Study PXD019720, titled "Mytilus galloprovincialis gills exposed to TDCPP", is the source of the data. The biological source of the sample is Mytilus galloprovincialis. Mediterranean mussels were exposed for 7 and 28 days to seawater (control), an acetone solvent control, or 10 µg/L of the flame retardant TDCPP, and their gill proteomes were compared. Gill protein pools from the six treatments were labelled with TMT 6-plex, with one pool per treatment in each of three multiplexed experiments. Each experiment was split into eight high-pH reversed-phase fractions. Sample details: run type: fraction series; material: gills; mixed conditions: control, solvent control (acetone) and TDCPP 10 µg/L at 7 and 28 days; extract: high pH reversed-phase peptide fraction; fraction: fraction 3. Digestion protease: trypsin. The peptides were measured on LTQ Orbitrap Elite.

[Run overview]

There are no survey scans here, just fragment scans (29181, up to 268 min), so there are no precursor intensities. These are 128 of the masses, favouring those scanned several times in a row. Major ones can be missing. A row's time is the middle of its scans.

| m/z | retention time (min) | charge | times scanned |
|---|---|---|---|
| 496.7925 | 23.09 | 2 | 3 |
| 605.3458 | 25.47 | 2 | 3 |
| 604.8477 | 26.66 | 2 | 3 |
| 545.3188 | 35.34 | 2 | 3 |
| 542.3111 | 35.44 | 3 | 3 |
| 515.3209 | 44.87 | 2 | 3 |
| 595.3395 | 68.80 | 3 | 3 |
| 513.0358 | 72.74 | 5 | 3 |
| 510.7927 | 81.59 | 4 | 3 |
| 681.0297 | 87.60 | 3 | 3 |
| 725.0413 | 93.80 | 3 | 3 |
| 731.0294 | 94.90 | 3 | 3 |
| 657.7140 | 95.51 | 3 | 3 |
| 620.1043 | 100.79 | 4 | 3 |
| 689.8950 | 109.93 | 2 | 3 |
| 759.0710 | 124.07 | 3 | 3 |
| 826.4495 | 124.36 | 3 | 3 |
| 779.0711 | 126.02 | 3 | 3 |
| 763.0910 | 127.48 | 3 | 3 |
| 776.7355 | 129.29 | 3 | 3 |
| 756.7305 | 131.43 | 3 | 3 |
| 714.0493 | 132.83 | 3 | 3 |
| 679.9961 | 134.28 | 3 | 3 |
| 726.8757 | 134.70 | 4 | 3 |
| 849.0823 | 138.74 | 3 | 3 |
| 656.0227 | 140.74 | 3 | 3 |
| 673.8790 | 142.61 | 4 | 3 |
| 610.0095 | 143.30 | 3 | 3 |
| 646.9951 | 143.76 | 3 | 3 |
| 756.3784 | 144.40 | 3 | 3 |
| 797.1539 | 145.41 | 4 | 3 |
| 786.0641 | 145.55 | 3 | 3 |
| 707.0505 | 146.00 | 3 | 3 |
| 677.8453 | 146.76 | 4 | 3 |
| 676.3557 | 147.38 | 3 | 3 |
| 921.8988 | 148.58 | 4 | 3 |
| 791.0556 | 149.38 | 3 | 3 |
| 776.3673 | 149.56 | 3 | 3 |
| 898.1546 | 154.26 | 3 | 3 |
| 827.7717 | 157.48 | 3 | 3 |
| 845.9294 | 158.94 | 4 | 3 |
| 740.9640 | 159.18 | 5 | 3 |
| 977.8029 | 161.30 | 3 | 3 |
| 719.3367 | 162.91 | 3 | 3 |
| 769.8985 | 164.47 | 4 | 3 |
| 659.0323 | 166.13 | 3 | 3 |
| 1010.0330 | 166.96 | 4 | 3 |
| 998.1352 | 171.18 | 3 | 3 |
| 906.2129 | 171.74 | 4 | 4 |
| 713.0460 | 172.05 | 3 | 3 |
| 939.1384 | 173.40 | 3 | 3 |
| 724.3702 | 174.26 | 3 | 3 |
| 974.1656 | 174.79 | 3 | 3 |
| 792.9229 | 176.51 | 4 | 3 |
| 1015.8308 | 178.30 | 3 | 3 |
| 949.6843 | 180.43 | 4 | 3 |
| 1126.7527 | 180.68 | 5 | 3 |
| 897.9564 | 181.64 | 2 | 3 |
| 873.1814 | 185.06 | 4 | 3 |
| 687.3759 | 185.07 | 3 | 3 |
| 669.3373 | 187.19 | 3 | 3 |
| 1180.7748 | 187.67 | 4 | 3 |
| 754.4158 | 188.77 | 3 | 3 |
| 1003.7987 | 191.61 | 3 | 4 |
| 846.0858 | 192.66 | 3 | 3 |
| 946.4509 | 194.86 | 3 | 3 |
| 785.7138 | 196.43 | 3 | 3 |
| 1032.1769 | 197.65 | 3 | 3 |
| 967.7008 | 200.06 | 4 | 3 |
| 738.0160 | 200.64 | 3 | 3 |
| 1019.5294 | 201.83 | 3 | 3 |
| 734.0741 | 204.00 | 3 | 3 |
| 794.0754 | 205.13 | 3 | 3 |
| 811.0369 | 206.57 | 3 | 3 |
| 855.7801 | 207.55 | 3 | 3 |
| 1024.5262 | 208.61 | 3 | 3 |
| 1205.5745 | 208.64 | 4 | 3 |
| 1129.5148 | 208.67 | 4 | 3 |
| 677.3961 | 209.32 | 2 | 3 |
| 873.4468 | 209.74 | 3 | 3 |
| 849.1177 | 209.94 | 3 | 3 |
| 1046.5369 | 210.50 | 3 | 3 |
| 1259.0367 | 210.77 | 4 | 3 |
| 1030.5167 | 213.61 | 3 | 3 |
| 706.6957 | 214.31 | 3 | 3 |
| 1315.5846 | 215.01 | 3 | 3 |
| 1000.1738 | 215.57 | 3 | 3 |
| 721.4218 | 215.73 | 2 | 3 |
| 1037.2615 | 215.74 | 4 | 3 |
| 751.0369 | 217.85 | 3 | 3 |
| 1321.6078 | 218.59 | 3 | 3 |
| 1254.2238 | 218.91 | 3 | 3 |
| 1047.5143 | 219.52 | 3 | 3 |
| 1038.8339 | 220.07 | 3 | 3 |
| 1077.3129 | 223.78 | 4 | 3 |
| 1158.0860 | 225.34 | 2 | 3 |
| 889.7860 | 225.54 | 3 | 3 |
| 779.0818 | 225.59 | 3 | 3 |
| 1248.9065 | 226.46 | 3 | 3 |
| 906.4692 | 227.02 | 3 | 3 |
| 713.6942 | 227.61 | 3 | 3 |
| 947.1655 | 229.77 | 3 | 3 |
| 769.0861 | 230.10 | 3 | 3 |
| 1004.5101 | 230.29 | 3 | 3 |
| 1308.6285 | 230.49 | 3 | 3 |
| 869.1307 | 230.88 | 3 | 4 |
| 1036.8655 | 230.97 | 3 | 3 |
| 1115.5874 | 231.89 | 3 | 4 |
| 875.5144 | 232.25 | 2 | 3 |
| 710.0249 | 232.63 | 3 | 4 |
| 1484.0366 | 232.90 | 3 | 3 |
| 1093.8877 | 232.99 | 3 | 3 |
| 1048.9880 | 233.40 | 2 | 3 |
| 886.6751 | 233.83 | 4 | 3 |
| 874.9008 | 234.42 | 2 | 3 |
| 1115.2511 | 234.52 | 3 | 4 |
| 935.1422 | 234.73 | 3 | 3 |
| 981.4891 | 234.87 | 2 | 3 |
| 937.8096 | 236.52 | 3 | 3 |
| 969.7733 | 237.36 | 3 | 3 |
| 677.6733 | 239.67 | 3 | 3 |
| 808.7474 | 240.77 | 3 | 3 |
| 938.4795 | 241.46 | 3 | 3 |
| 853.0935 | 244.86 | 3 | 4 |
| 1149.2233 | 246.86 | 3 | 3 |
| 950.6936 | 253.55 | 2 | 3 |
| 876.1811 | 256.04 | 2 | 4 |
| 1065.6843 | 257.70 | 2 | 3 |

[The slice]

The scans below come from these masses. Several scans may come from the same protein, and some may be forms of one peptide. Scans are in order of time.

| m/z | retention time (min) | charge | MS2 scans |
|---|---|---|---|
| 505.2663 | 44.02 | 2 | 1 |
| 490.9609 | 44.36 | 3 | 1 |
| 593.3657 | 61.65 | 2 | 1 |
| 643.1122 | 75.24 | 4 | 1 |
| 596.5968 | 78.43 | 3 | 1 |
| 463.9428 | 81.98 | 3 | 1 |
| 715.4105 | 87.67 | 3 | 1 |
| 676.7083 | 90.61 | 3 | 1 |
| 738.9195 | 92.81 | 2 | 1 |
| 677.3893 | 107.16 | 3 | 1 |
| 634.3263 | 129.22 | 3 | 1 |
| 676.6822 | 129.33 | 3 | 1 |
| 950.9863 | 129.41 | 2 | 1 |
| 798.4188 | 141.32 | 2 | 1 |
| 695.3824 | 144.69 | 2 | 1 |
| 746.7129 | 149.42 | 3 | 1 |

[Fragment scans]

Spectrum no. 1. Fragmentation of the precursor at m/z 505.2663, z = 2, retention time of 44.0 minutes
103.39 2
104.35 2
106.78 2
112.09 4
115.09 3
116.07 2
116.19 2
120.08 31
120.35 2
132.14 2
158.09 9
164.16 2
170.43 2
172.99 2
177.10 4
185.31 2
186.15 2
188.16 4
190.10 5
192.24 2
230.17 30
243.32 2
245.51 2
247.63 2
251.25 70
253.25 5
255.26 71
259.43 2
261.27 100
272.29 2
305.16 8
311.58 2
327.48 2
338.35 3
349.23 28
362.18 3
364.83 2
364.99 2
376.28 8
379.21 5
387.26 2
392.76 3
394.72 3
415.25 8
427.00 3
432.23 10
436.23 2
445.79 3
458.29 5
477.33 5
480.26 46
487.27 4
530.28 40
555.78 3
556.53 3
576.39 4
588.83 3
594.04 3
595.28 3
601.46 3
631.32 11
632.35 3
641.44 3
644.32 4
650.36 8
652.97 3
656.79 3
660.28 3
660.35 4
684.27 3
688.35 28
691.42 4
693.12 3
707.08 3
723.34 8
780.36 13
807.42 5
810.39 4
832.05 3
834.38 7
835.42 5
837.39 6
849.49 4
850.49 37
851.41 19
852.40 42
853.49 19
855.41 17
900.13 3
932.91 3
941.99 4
Peptide candidates:
#1 [TMT6plex]-GGADTGFR, probability 99%
What each peak is:
y3: 379.21
y4: 480.26
y5: 595.28
y7: 723.34
b3: 415.25
b4: 530.28
b5: 631.32
b6: 688.35
b7: 835.42
y1-NH3: 158.09
y2-NH3: 305.16
a3: 387.26
a6: 660.35
a7: 807.42
R-NH3 immonium: 112.09
F immonium: 120.08
intact tag: 230.17

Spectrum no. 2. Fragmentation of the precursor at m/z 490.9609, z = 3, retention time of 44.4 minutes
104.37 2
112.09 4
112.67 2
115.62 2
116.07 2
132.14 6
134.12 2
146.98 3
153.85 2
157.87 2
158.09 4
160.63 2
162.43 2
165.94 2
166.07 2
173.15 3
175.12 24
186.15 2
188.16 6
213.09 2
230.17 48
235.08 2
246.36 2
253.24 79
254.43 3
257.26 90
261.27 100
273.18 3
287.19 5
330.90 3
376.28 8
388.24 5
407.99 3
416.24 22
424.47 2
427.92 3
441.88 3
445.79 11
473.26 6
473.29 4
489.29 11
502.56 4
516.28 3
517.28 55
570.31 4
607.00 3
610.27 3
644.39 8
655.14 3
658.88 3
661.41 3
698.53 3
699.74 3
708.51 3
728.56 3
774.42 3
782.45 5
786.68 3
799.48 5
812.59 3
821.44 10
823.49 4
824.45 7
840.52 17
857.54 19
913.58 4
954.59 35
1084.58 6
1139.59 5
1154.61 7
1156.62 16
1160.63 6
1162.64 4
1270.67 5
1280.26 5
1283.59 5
Peptide candidates:
#1 [TMT6plex]-GETPPVK[TMT6plex]ER, probability 90%
What each peak is:
y1: 175.12
y5: 857.54
y6: 954.59
b1: 287.19
b2: 416.24
b3: 517.28
y1-NH3: 158.09
y3-NH3: 644.39
y5-NH3: 840.52
a2: 388.24
a3: 489.29
R-NH3 immonium: 112.09
intact tag: 230.17

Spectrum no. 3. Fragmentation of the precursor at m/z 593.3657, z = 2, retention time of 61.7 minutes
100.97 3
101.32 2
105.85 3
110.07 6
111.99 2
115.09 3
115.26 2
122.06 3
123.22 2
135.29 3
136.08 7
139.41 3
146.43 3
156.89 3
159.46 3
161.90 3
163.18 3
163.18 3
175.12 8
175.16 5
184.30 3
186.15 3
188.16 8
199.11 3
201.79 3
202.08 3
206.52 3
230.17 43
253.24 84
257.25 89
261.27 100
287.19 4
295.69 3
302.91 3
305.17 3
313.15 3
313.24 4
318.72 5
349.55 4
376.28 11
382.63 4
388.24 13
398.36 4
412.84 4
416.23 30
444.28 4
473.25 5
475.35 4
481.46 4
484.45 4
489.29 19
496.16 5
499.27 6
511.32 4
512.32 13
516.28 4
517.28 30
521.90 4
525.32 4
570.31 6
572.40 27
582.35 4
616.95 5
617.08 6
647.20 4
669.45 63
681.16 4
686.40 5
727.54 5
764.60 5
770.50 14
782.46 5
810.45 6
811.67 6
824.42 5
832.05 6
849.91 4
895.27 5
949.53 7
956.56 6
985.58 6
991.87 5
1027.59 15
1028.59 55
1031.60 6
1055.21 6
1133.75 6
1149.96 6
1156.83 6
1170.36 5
Against scan 2, the neutral mass is about 285.14 Da lighter. Shared peaks include scan 2's b1, b2 and b3. Shifted by that mass: that scan's y5 to 572.40 (y3 here), y6 to 669.45 (y4 here).
Peptide candidates:
#1 [TMT6plex]-GETPPVK[TMT6plex], probability 99%
What each peak is:
y1: 376.28
y2: 475.35
y3: 572.40
y4: 669.45
y5: 770.50
b1: 287.19
b2: 416.23
b3: 517.28
b6: 810.45
b3-H2O: 499.27
a2: 388.24
a3: 489.29
a6: 782.46
intact tag: 230.17

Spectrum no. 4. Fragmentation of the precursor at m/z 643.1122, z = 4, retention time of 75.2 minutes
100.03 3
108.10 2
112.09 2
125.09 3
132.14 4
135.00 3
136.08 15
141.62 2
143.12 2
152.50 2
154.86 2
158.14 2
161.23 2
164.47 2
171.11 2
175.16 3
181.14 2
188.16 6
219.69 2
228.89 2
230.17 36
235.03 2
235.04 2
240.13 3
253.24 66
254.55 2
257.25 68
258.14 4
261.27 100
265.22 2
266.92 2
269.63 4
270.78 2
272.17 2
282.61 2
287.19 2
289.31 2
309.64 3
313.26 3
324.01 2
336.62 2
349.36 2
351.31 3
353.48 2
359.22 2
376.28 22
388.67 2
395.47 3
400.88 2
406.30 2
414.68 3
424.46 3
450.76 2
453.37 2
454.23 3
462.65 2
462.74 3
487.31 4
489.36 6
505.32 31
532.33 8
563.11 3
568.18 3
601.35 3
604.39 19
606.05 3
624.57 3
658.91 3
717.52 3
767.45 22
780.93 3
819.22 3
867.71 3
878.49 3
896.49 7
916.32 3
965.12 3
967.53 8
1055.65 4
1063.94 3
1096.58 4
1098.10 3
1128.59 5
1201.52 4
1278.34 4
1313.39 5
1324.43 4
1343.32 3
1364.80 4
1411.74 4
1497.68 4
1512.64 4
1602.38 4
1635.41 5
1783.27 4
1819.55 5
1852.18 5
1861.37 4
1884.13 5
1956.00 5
Peptide candidates:
#1 [TMT6plex]-GK[TMT6plex]DQNK[TMT6plex]N[Deamidated]EAEYVEK[TMT6plex], probability 45%
#2 [TMT6plex]-GK[TMT6plex]DQN[Deamidated]K[TMT6plex]NEAEYVEK[TMT6plex], probability 35%
#3 [TMT6plex]-GK[TMT6plex]DQ[Deamidated]NK[TMT6plex]NEAEYVEK[TMT6plex], probability 10%
What each peak is for the leading candidate:
y1: 376.28
y2: 505.32
y3: 604.39
y4: 767.45
y5: 896.49
y6: 967.53
y7: 1096.58
b1: 287.19
y2-H2O: 487.31
y5-H2O: 878.49
int. K[TMT6plex]DQ: 601.35
Y immonium: 136.08
intact tag: 230.17

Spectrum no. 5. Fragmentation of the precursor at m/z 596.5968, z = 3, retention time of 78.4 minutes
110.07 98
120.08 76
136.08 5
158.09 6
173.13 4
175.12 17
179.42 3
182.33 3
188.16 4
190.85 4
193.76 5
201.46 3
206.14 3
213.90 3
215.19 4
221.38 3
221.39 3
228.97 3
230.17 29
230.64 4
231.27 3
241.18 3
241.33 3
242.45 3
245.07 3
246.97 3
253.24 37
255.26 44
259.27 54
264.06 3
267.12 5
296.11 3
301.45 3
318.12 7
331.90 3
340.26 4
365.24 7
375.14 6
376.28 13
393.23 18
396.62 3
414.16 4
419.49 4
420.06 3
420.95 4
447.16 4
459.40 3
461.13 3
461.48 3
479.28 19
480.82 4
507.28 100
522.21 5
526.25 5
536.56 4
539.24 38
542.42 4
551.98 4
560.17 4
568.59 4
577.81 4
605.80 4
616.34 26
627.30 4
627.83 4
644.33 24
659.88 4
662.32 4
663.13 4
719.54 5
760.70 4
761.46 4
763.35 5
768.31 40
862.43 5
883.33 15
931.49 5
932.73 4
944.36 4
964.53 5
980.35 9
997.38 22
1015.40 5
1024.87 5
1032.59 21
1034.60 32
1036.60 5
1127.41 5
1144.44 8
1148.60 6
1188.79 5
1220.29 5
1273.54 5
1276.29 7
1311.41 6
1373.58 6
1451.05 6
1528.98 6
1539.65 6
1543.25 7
Peptide candidates:
#1 [TMT6plex]-YNHFNDGGDFGC[Carbamidomethyl]R, probability 99%
What each peak is:
y1: 175.12
y4: 539.24
y7: 768.31
y8: 883.33
y9: 997.38
y10: 1144.44
b1: 393.23
b2: 507.28
b3: 644.33
y1-NH3: 158.09
y2-NH3: 318.12
y3-NH3: 375.14
y4-NH3: 522.21
y9-NH3: 980.35
b3-NH3: 627.30
a1: 365.24
a2: 479.28
a3: 616.34
H immonium: 110.07
F immonium: 120.08
Y immonium: 136.08
intact tag: 230.17

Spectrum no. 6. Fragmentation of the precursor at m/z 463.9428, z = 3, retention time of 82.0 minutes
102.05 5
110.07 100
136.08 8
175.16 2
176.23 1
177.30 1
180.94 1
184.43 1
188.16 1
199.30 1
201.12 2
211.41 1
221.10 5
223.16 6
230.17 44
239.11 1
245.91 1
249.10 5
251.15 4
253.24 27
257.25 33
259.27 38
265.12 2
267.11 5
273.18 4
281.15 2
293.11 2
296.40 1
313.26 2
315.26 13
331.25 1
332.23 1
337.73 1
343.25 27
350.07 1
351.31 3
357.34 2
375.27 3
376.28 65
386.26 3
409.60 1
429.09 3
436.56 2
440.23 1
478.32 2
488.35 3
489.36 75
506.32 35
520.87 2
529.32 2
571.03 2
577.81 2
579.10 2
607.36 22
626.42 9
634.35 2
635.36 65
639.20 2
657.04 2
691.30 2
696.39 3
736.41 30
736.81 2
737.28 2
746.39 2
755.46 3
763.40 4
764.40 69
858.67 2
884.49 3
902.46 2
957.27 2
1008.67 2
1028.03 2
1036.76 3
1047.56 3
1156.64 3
Peptide candidates:
#1 [TMT6plex]-IYEEHLK[TMT6plex], probability 99%
What each peak is:
y1: 376.28
y2: 489.36
y3: 626.42
y4: 755.46
y6: 1047.56
b1: 343.25
b2: 506.32
b3: 635.36
b4: 764.40
b4-H2O: 746.39
a1: 315.26
a2: 478.32
a3: 607.36
a4: 736.41
int. HL-CO: 223.16
int. EH-CO: 239.11
int. EH-H2O: 249.10
int. HL: 251.15
int. YE-CO: 265.12
int. EH: 267.11
int. YE: 293.11
H immonium: 110.07
Y immonium: 136.08
intact tag: 230.17

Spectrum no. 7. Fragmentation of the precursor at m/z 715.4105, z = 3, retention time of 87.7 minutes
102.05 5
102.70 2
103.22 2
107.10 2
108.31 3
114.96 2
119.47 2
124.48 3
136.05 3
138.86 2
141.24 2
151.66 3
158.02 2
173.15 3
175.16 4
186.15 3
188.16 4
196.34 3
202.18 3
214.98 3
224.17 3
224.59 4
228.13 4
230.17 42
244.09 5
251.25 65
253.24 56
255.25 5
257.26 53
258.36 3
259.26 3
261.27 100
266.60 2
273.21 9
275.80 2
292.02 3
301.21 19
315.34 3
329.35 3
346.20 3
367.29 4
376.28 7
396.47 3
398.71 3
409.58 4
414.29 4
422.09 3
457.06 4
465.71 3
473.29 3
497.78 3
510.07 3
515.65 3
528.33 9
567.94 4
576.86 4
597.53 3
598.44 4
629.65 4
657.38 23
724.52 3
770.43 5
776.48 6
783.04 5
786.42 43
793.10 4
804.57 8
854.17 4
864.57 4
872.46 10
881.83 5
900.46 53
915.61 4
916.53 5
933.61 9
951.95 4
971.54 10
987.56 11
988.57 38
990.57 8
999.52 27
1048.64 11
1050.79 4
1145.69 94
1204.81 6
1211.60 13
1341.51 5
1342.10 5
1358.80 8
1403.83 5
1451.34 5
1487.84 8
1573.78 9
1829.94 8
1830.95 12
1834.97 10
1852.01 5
Peptide candidates:
#1 [TMT6plex]-ALNEENVPDEAK[TMT6plex]K[TMT6plex], probability 99%
What each peak is:
y1: 376.28
y3: 804.57
y4: 933.61
y5: 1048.64
y6: 1145.69
y8: 1358.80
y9: 1487.84
b1: 301.21
b2: 414.29
b3: 528.33
b4: 657.38
b5: 786.42
b6: 900.46
b7: 999.52
b9: 1211.60
a1: 273.21
a6: 872.46
a7: 971.54
int. PDEAK[TMT6plex]: 770.43
E immonium: 102.05
intact tag: 230.17

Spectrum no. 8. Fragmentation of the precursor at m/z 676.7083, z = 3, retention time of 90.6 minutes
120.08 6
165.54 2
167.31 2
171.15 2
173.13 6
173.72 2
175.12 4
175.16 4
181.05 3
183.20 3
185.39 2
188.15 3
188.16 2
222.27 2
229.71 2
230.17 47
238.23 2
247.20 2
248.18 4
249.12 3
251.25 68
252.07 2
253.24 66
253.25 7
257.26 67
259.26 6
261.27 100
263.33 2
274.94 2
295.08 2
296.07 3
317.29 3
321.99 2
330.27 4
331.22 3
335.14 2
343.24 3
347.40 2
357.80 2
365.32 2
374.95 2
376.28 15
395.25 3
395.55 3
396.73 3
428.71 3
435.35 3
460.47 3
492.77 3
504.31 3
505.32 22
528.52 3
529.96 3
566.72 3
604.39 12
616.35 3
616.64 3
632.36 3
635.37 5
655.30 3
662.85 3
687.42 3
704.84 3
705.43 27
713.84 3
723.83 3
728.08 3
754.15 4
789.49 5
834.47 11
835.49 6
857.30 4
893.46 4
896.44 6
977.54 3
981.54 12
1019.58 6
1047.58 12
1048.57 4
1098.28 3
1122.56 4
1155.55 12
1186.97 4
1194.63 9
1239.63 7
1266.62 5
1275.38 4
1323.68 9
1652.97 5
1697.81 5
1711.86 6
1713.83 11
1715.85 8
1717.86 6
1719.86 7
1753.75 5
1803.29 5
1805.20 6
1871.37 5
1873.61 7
Peptide candidates:
#1 [TMT6plex]-K[TMT6plex]SDEEFETVEK[TMT6plex], probability 99%
What each peak is:
y1: 376.28
y2: 505.32
y3: 604.39
y4: 705.43
y5: 834.47
y6: 981.54
y8: 1239.63
b3: 789.49
b3++: 395.25
b5: 1047.58
b6: 1194.63
b7: 1323.68
y4-H2O: 687.42
a5: 1019.58
F immonium: 120.08
intact tag: 230.17

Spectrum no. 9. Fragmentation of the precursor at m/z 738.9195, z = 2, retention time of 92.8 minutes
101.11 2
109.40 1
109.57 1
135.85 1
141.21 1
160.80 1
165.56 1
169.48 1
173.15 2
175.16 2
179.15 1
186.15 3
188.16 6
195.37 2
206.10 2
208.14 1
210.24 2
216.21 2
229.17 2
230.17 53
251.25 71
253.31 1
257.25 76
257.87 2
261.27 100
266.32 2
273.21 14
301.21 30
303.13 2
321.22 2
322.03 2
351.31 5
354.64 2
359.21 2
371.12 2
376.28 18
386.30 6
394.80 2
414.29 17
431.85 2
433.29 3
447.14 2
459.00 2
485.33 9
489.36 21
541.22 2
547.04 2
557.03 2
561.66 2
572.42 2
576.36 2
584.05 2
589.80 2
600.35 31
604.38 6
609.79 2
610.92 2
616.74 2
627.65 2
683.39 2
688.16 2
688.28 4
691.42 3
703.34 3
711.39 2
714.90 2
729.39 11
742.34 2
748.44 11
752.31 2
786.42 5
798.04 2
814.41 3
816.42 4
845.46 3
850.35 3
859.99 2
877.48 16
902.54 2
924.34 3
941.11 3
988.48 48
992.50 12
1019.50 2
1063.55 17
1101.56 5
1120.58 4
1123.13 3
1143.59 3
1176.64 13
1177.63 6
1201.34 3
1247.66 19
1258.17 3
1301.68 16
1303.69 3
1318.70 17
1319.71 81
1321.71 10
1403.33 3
Peptide candidates:
#1 [TMT6plex]-ALADEGSDIK[TMT6plex], probability 99%
What each peak is:
y1: 376.28
y2: 489.36
y3: 604.38
y4: 691.42
y5: 748.44
y6: 877.48
y7: 992.50
y8: 1063.55
y9: 1176.64
b1: 301.21
b2: 414.29
b3: 485.33
b4: 600.35
b5: 729.39
b6: 786.42
b8: 988.48
b9: 1101.56
b5-H2O: 711.39
a1: 273.21
a2: 386.30
intact tag: 230.17

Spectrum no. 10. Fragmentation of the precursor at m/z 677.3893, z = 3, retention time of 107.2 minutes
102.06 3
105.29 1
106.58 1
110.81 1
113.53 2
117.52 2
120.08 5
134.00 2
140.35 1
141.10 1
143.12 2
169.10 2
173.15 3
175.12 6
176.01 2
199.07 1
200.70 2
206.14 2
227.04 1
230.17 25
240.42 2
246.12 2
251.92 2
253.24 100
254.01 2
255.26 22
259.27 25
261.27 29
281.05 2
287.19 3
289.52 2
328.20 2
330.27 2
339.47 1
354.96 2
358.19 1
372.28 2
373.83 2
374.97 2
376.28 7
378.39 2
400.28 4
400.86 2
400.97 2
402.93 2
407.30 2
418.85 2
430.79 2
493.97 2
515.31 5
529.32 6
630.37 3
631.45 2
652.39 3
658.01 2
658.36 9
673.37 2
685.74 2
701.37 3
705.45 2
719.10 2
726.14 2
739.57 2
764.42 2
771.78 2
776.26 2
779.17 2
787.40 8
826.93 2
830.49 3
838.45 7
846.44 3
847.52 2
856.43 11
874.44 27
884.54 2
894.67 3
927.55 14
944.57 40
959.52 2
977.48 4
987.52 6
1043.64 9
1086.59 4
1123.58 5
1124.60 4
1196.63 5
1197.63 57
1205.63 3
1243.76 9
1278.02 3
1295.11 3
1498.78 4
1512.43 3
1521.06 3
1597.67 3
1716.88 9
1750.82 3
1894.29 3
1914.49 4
Peptide candidates:
#1 [TMT6plex]-GIEEESIVPSEVK[TMT6plex]R, probability 99%
What each peak is:
y1: 175.12
y3: 631.45
y5: 847.52
y6: 944.57
y7: 1043.64
y9: 1243.76
b1: 287.19
b2: 400.28
b3: 529.32
b4: 658.36
b5: 787.40
b6: 874.44
b7: 987.52
b8: 1086.59
b12: 1498.78
y5-NH3: 830.49
y6-NH3: 927.55
b6-H2O: 856.43
a2: 372.28
a4: 630.37
a6: 846.44
a7: 959.52
E immonium: 102.06
intact tag: 230.17

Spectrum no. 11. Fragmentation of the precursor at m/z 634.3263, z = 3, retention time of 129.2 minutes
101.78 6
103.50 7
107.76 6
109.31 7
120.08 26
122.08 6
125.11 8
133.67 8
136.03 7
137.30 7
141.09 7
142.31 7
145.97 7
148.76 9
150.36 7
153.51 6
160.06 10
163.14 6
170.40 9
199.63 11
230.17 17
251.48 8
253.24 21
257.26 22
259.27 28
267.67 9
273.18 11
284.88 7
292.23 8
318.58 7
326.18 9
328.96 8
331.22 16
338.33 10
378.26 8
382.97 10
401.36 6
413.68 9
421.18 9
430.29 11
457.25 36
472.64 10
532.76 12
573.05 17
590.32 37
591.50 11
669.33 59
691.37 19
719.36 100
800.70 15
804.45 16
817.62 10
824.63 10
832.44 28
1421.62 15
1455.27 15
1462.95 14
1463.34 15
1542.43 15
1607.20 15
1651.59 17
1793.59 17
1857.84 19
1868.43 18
Peptide candidates:
#1 [TMT6plex]-TVC[Carbamidomethyl]EILTADPDGGPAR, probability 90%
What each peak is:
y5: 457.25
y7: 669.33
b1: 331.22
b2: 430.29
b3: 590.32
b4: 719.36
b5: 832.44
y3-NH3: 326.18
a4: 691.37
a5: 804.45
intact tag: 230.17

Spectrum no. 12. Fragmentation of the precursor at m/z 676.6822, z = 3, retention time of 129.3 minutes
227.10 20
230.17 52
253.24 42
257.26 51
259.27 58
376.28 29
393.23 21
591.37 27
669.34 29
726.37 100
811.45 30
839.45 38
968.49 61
Peptide candidates:
#1 [TMT6plex]-YFEGLEPENESQK[TMT6plex], probability 99%
What each peak is:
y1: 376.28
y3: 591.37
b1: 393.23
b3: 669.34
b4: 726.37
b5: 839.45
b6: 968.49
a5: 811.45
int. EP: 227.10
intact tag: 230.17

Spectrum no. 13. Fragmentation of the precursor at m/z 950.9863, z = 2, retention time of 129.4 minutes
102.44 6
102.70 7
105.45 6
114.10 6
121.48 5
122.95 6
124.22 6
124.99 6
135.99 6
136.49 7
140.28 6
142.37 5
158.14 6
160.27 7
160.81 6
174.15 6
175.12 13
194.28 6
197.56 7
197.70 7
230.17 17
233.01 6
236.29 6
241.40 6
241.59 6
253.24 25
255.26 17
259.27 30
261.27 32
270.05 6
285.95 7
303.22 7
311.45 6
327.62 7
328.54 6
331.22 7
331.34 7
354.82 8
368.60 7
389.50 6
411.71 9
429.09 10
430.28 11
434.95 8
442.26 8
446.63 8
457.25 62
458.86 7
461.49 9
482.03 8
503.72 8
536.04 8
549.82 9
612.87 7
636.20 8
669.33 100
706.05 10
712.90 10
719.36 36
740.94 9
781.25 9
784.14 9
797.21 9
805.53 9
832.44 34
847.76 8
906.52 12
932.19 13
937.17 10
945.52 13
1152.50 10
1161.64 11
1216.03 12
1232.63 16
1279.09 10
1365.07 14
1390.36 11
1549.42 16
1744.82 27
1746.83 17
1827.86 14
Same neutral mass as scan 11, in a different charge state and at about the same time. Shared peaks include that scan's b1, b2, b4, b5, y5 and y7.
Peptide candidates:
#1 [TMT6plex]-TVC[Carbamidomethyl]EILTADPDGGPAR, probability 99%
What each peak is:
y1: 175.12
y5: 457.25
y7: 669.33
b1: 331.22
b2: 430.28
b4: 719.36
b5: 832.44
b6: 945.52
b9: 1232.63
a1: 303.22
intact tag: 230.17

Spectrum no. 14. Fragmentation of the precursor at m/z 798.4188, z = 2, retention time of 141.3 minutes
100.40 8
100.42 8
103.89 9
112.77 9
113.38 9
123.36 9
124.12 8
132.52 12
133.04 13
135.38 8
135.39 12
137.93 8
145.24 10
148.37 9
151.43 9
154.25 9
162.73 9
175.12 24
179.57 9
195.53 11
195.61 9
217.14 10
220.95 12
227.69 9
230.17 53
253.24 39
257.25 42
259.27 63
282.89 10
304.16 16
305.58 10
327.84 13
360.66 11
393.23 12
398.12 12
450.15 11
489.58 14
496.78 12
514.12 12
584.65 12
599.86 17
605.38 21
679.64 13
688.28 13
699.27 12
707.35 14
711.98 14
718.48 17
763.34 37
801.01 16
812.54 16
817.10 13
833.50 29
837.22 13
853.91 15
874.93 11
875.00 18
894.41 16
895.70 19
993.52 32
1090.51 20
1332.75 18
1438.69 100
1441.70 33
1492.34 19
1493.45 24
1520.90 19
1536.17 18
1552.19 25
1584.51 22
Peptide candidates:
#1 [TMT6plex]-YLVLDC[Carbamidomethyl]VAEER, probability 99%
What each peak is:
y1: 175.12
y2: 304.16
y6: 763.34
y9: 1090.51
b1: 393.23
b3: 605.38
b4: 718.48
b5: 833.50
b6: 993.52
C(cam) immonium: 133.04
intact tag: 230.17

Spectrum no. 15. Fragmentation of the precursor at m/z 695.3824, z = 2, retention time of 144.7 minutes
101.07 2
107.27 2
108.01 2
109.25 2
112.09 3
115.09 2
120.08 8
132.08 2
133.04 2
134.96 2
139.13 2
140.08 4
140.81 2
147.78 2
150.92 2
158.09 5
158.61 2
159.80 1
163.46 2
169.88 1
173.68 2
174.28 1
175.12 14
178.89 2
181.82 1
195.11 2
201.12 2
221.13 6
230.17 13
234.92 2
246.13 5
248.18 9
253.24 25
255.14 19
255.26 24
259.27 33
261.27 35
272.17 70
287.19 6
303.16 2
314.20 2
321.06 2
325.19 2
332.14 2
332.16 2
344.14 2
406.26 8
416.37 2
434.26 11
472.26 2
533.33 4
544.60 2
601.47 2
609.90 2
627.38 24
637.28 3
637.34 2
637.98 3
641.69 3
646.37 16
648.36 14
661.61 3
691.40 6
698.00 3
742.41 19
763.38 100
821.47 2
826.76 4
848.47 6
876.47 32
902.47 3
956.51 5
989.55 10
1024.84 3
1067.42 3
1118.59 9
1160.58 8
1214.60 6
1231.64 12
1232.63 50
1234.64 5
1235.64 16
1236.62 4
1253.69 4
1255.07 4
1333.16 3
Peptide candidates:
#1 [TMT6plex]-GFVDDIIEPR, probability 99%
What each peak is:
y1: 175.12
y2: 272.17
y5: 627.38
y6: 742.41
y8: 956.51
b1: 287.19
b2: 434.26
b3: 533.33
b4: 648.36
b5: 763.38
b6: 876.47
b7: 989.55
b8: 1118.59
y1-NH3: 158.09
y2-NH3: 255.14
a2: 406.26
a6: 848.47
int. DDI: 344.14
R-NH3 immonium: 112.09
F immonium: 120.08
intact tag: 230.17

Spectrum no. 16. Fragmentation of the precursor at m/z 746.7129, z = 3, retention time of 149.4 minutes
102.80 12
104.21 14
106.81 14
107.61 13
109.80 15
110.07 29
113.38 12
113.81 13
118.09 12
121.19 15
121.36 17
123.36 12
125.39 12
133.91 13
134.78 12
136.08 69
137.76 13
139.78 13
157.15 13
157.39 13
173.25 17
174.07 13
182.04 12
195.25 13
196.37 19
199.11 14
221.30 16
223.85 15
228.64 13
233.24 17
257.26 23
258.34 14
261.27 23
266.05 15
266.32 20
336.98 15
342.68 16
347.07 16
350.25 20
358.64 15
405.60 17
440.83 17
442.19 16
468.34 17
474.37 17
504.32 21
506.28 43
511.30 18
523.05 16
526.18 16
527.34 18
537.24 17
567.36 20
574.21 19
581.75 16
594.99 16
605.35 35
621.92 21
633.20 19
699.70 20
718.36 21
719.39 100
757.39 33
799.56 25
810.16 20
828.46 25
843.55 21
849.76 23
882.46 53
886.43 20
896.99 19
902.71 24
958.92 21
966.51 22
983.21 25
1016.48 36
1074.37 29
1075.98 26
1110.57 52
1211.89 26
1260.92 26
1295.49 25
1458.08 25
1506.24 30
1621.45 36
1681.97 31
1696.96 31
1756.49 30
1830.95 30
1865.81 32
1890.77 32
Peptide candidates:
#1 [TMT6plex]-FEVNYLDIEETSHSGLR, probability 90%
What each peak is:
y7: 757.39
y8: 886.43
b2: 506.28
b3: 605.35
b4: 719.39
b5: 882.46
b7: 1110.57
H immonium: 110.07
Y immonium: 136.08

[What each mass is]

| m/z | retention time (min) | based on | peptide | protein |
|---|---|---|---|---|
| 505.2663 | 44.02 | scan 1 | [TMT6plex]-GGADTGFR | Actin-modulator (A0A8B6D0L8) |
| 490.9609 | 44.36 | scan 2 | [TMT6plex]-GETPPVK[TMT6plex]ER | Ropporin-1-like protein (A0A8B6FG53) |
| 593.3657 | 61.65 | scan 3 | [TMT6plex]-GETPPVK[TMT6plex] | Ropporin-1-like protein (A0A8B6FG53) |
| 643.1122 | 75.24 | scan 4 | [TMT6plex]-GK[TMT6plex]DQNK[TMT6plex]N[Deamidated]EAEYVEK[TMT6plex] (uncertain) | Propionyl-CoA carboxylase beta chain, mitochondrial (A0A8B6EPF5) |
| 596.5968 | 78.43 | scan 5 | [TMT6plex]-YNHFNDGGDFGC[Carbamidomethyl]R | Large ribosomal subunit protein uL30 (A0A8B6E6I0) |
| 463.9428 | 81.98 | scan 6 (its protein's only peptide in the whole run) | [TMT6plex]-IYEEHLK[TMT6plex] | Enhancer of rudimentary homolog (A0A8B6H5I3) (rests on one peptide) |
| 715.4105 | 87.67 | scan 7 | [TMT6plex]-ALNEENVPDEAK[TMT6plex]K[TMT6plex] | Actin-modulator (A0A8B6D0L8) |
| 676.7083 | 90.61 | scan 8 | [TMT6plex]-K[TMT6plex]SDEEFETVEK[TMT6plex] | Poly [ADP-ribose] polymerase (A0A8B6CYA7) |
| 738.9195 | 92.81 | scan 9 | [TMT6plex]-ALADEGSDIK[TMT6plex] | Protein disulfide-isomerase (A0A8B6EJ02) |
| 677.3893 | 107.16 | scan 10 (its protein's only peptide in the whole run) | [TMT6plex]-GIEEESIVPSEVK[TMT6plex]R | PDZ domain-containing protein (A0A8B6EFB2) (rests on one peptide) |
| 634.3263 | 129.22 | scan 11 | [TMT6plex]-TVC[Carbamidomethyl]EILTADPDGGPAR | Ropporin-1-like protein (A0A8B6FG53) |
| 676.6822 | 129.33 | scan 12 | [TMT6plex]-YFEGLEPENESQK[TMT6plex] | Poly [ADP-ribose] polymerase (A0A8B6CYA7) |
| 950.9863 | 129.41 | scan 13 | [TMT6plex]-TVC[Carbamidomethyl]EILTADPDGGPAR | Ropporin-1-like protein (A0A8B6FG53) |
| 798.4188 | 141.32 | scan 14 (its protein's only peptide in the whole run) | [TMT6plex]-YLVLDC[Carbamidomethyl]VAEER | Transcription elongation regulator 1 (A0A8B6FQY8) (rests on one peptide) |
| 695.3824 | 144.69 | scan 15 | [TMT6plex]-GFVDDIIEPR | Propionyl-CoA carboxylase beta chain, mitochondrial (A0A8B6EPF5) |
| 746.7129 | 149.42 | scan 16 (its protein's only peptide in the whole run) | [TMT6plex]-FEVNYLDIEETSHSGLR | MG_TARBP2 (A0A140H124) (rests on one peptide) |

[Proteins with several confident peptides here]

- Scans 1 and 7: 2 peptides of Actin-modulator (MGAL_10B002664, A0A8B6D0L8). These scans cover residues 150-157 and 254-266 of its 367 residues.
- Scans 2, 3, 11 and 13: 3 peptides of Ropporin-1-like protein (MGAL_10B036629, A0A8B6FG53). These scans cover residues 54-62 and 149-164 of its 223 residues.
- Scans 4 and 15: 2 peptides of Propionyl-CoA carboxylase beta chain, mitochondrial (MGAL_10B075948, A0A8B6EPF5). These scans cover residues 272-285 and 296-305 of its 335 residues.
- Scans 8 and 12: 2 peptides of Poly [ADP-ribose] polymerase (MGAL_10B032600, A0A8B6CYA7). These scans cover residues 607-619 and 1342-1352 of its 1988 residues.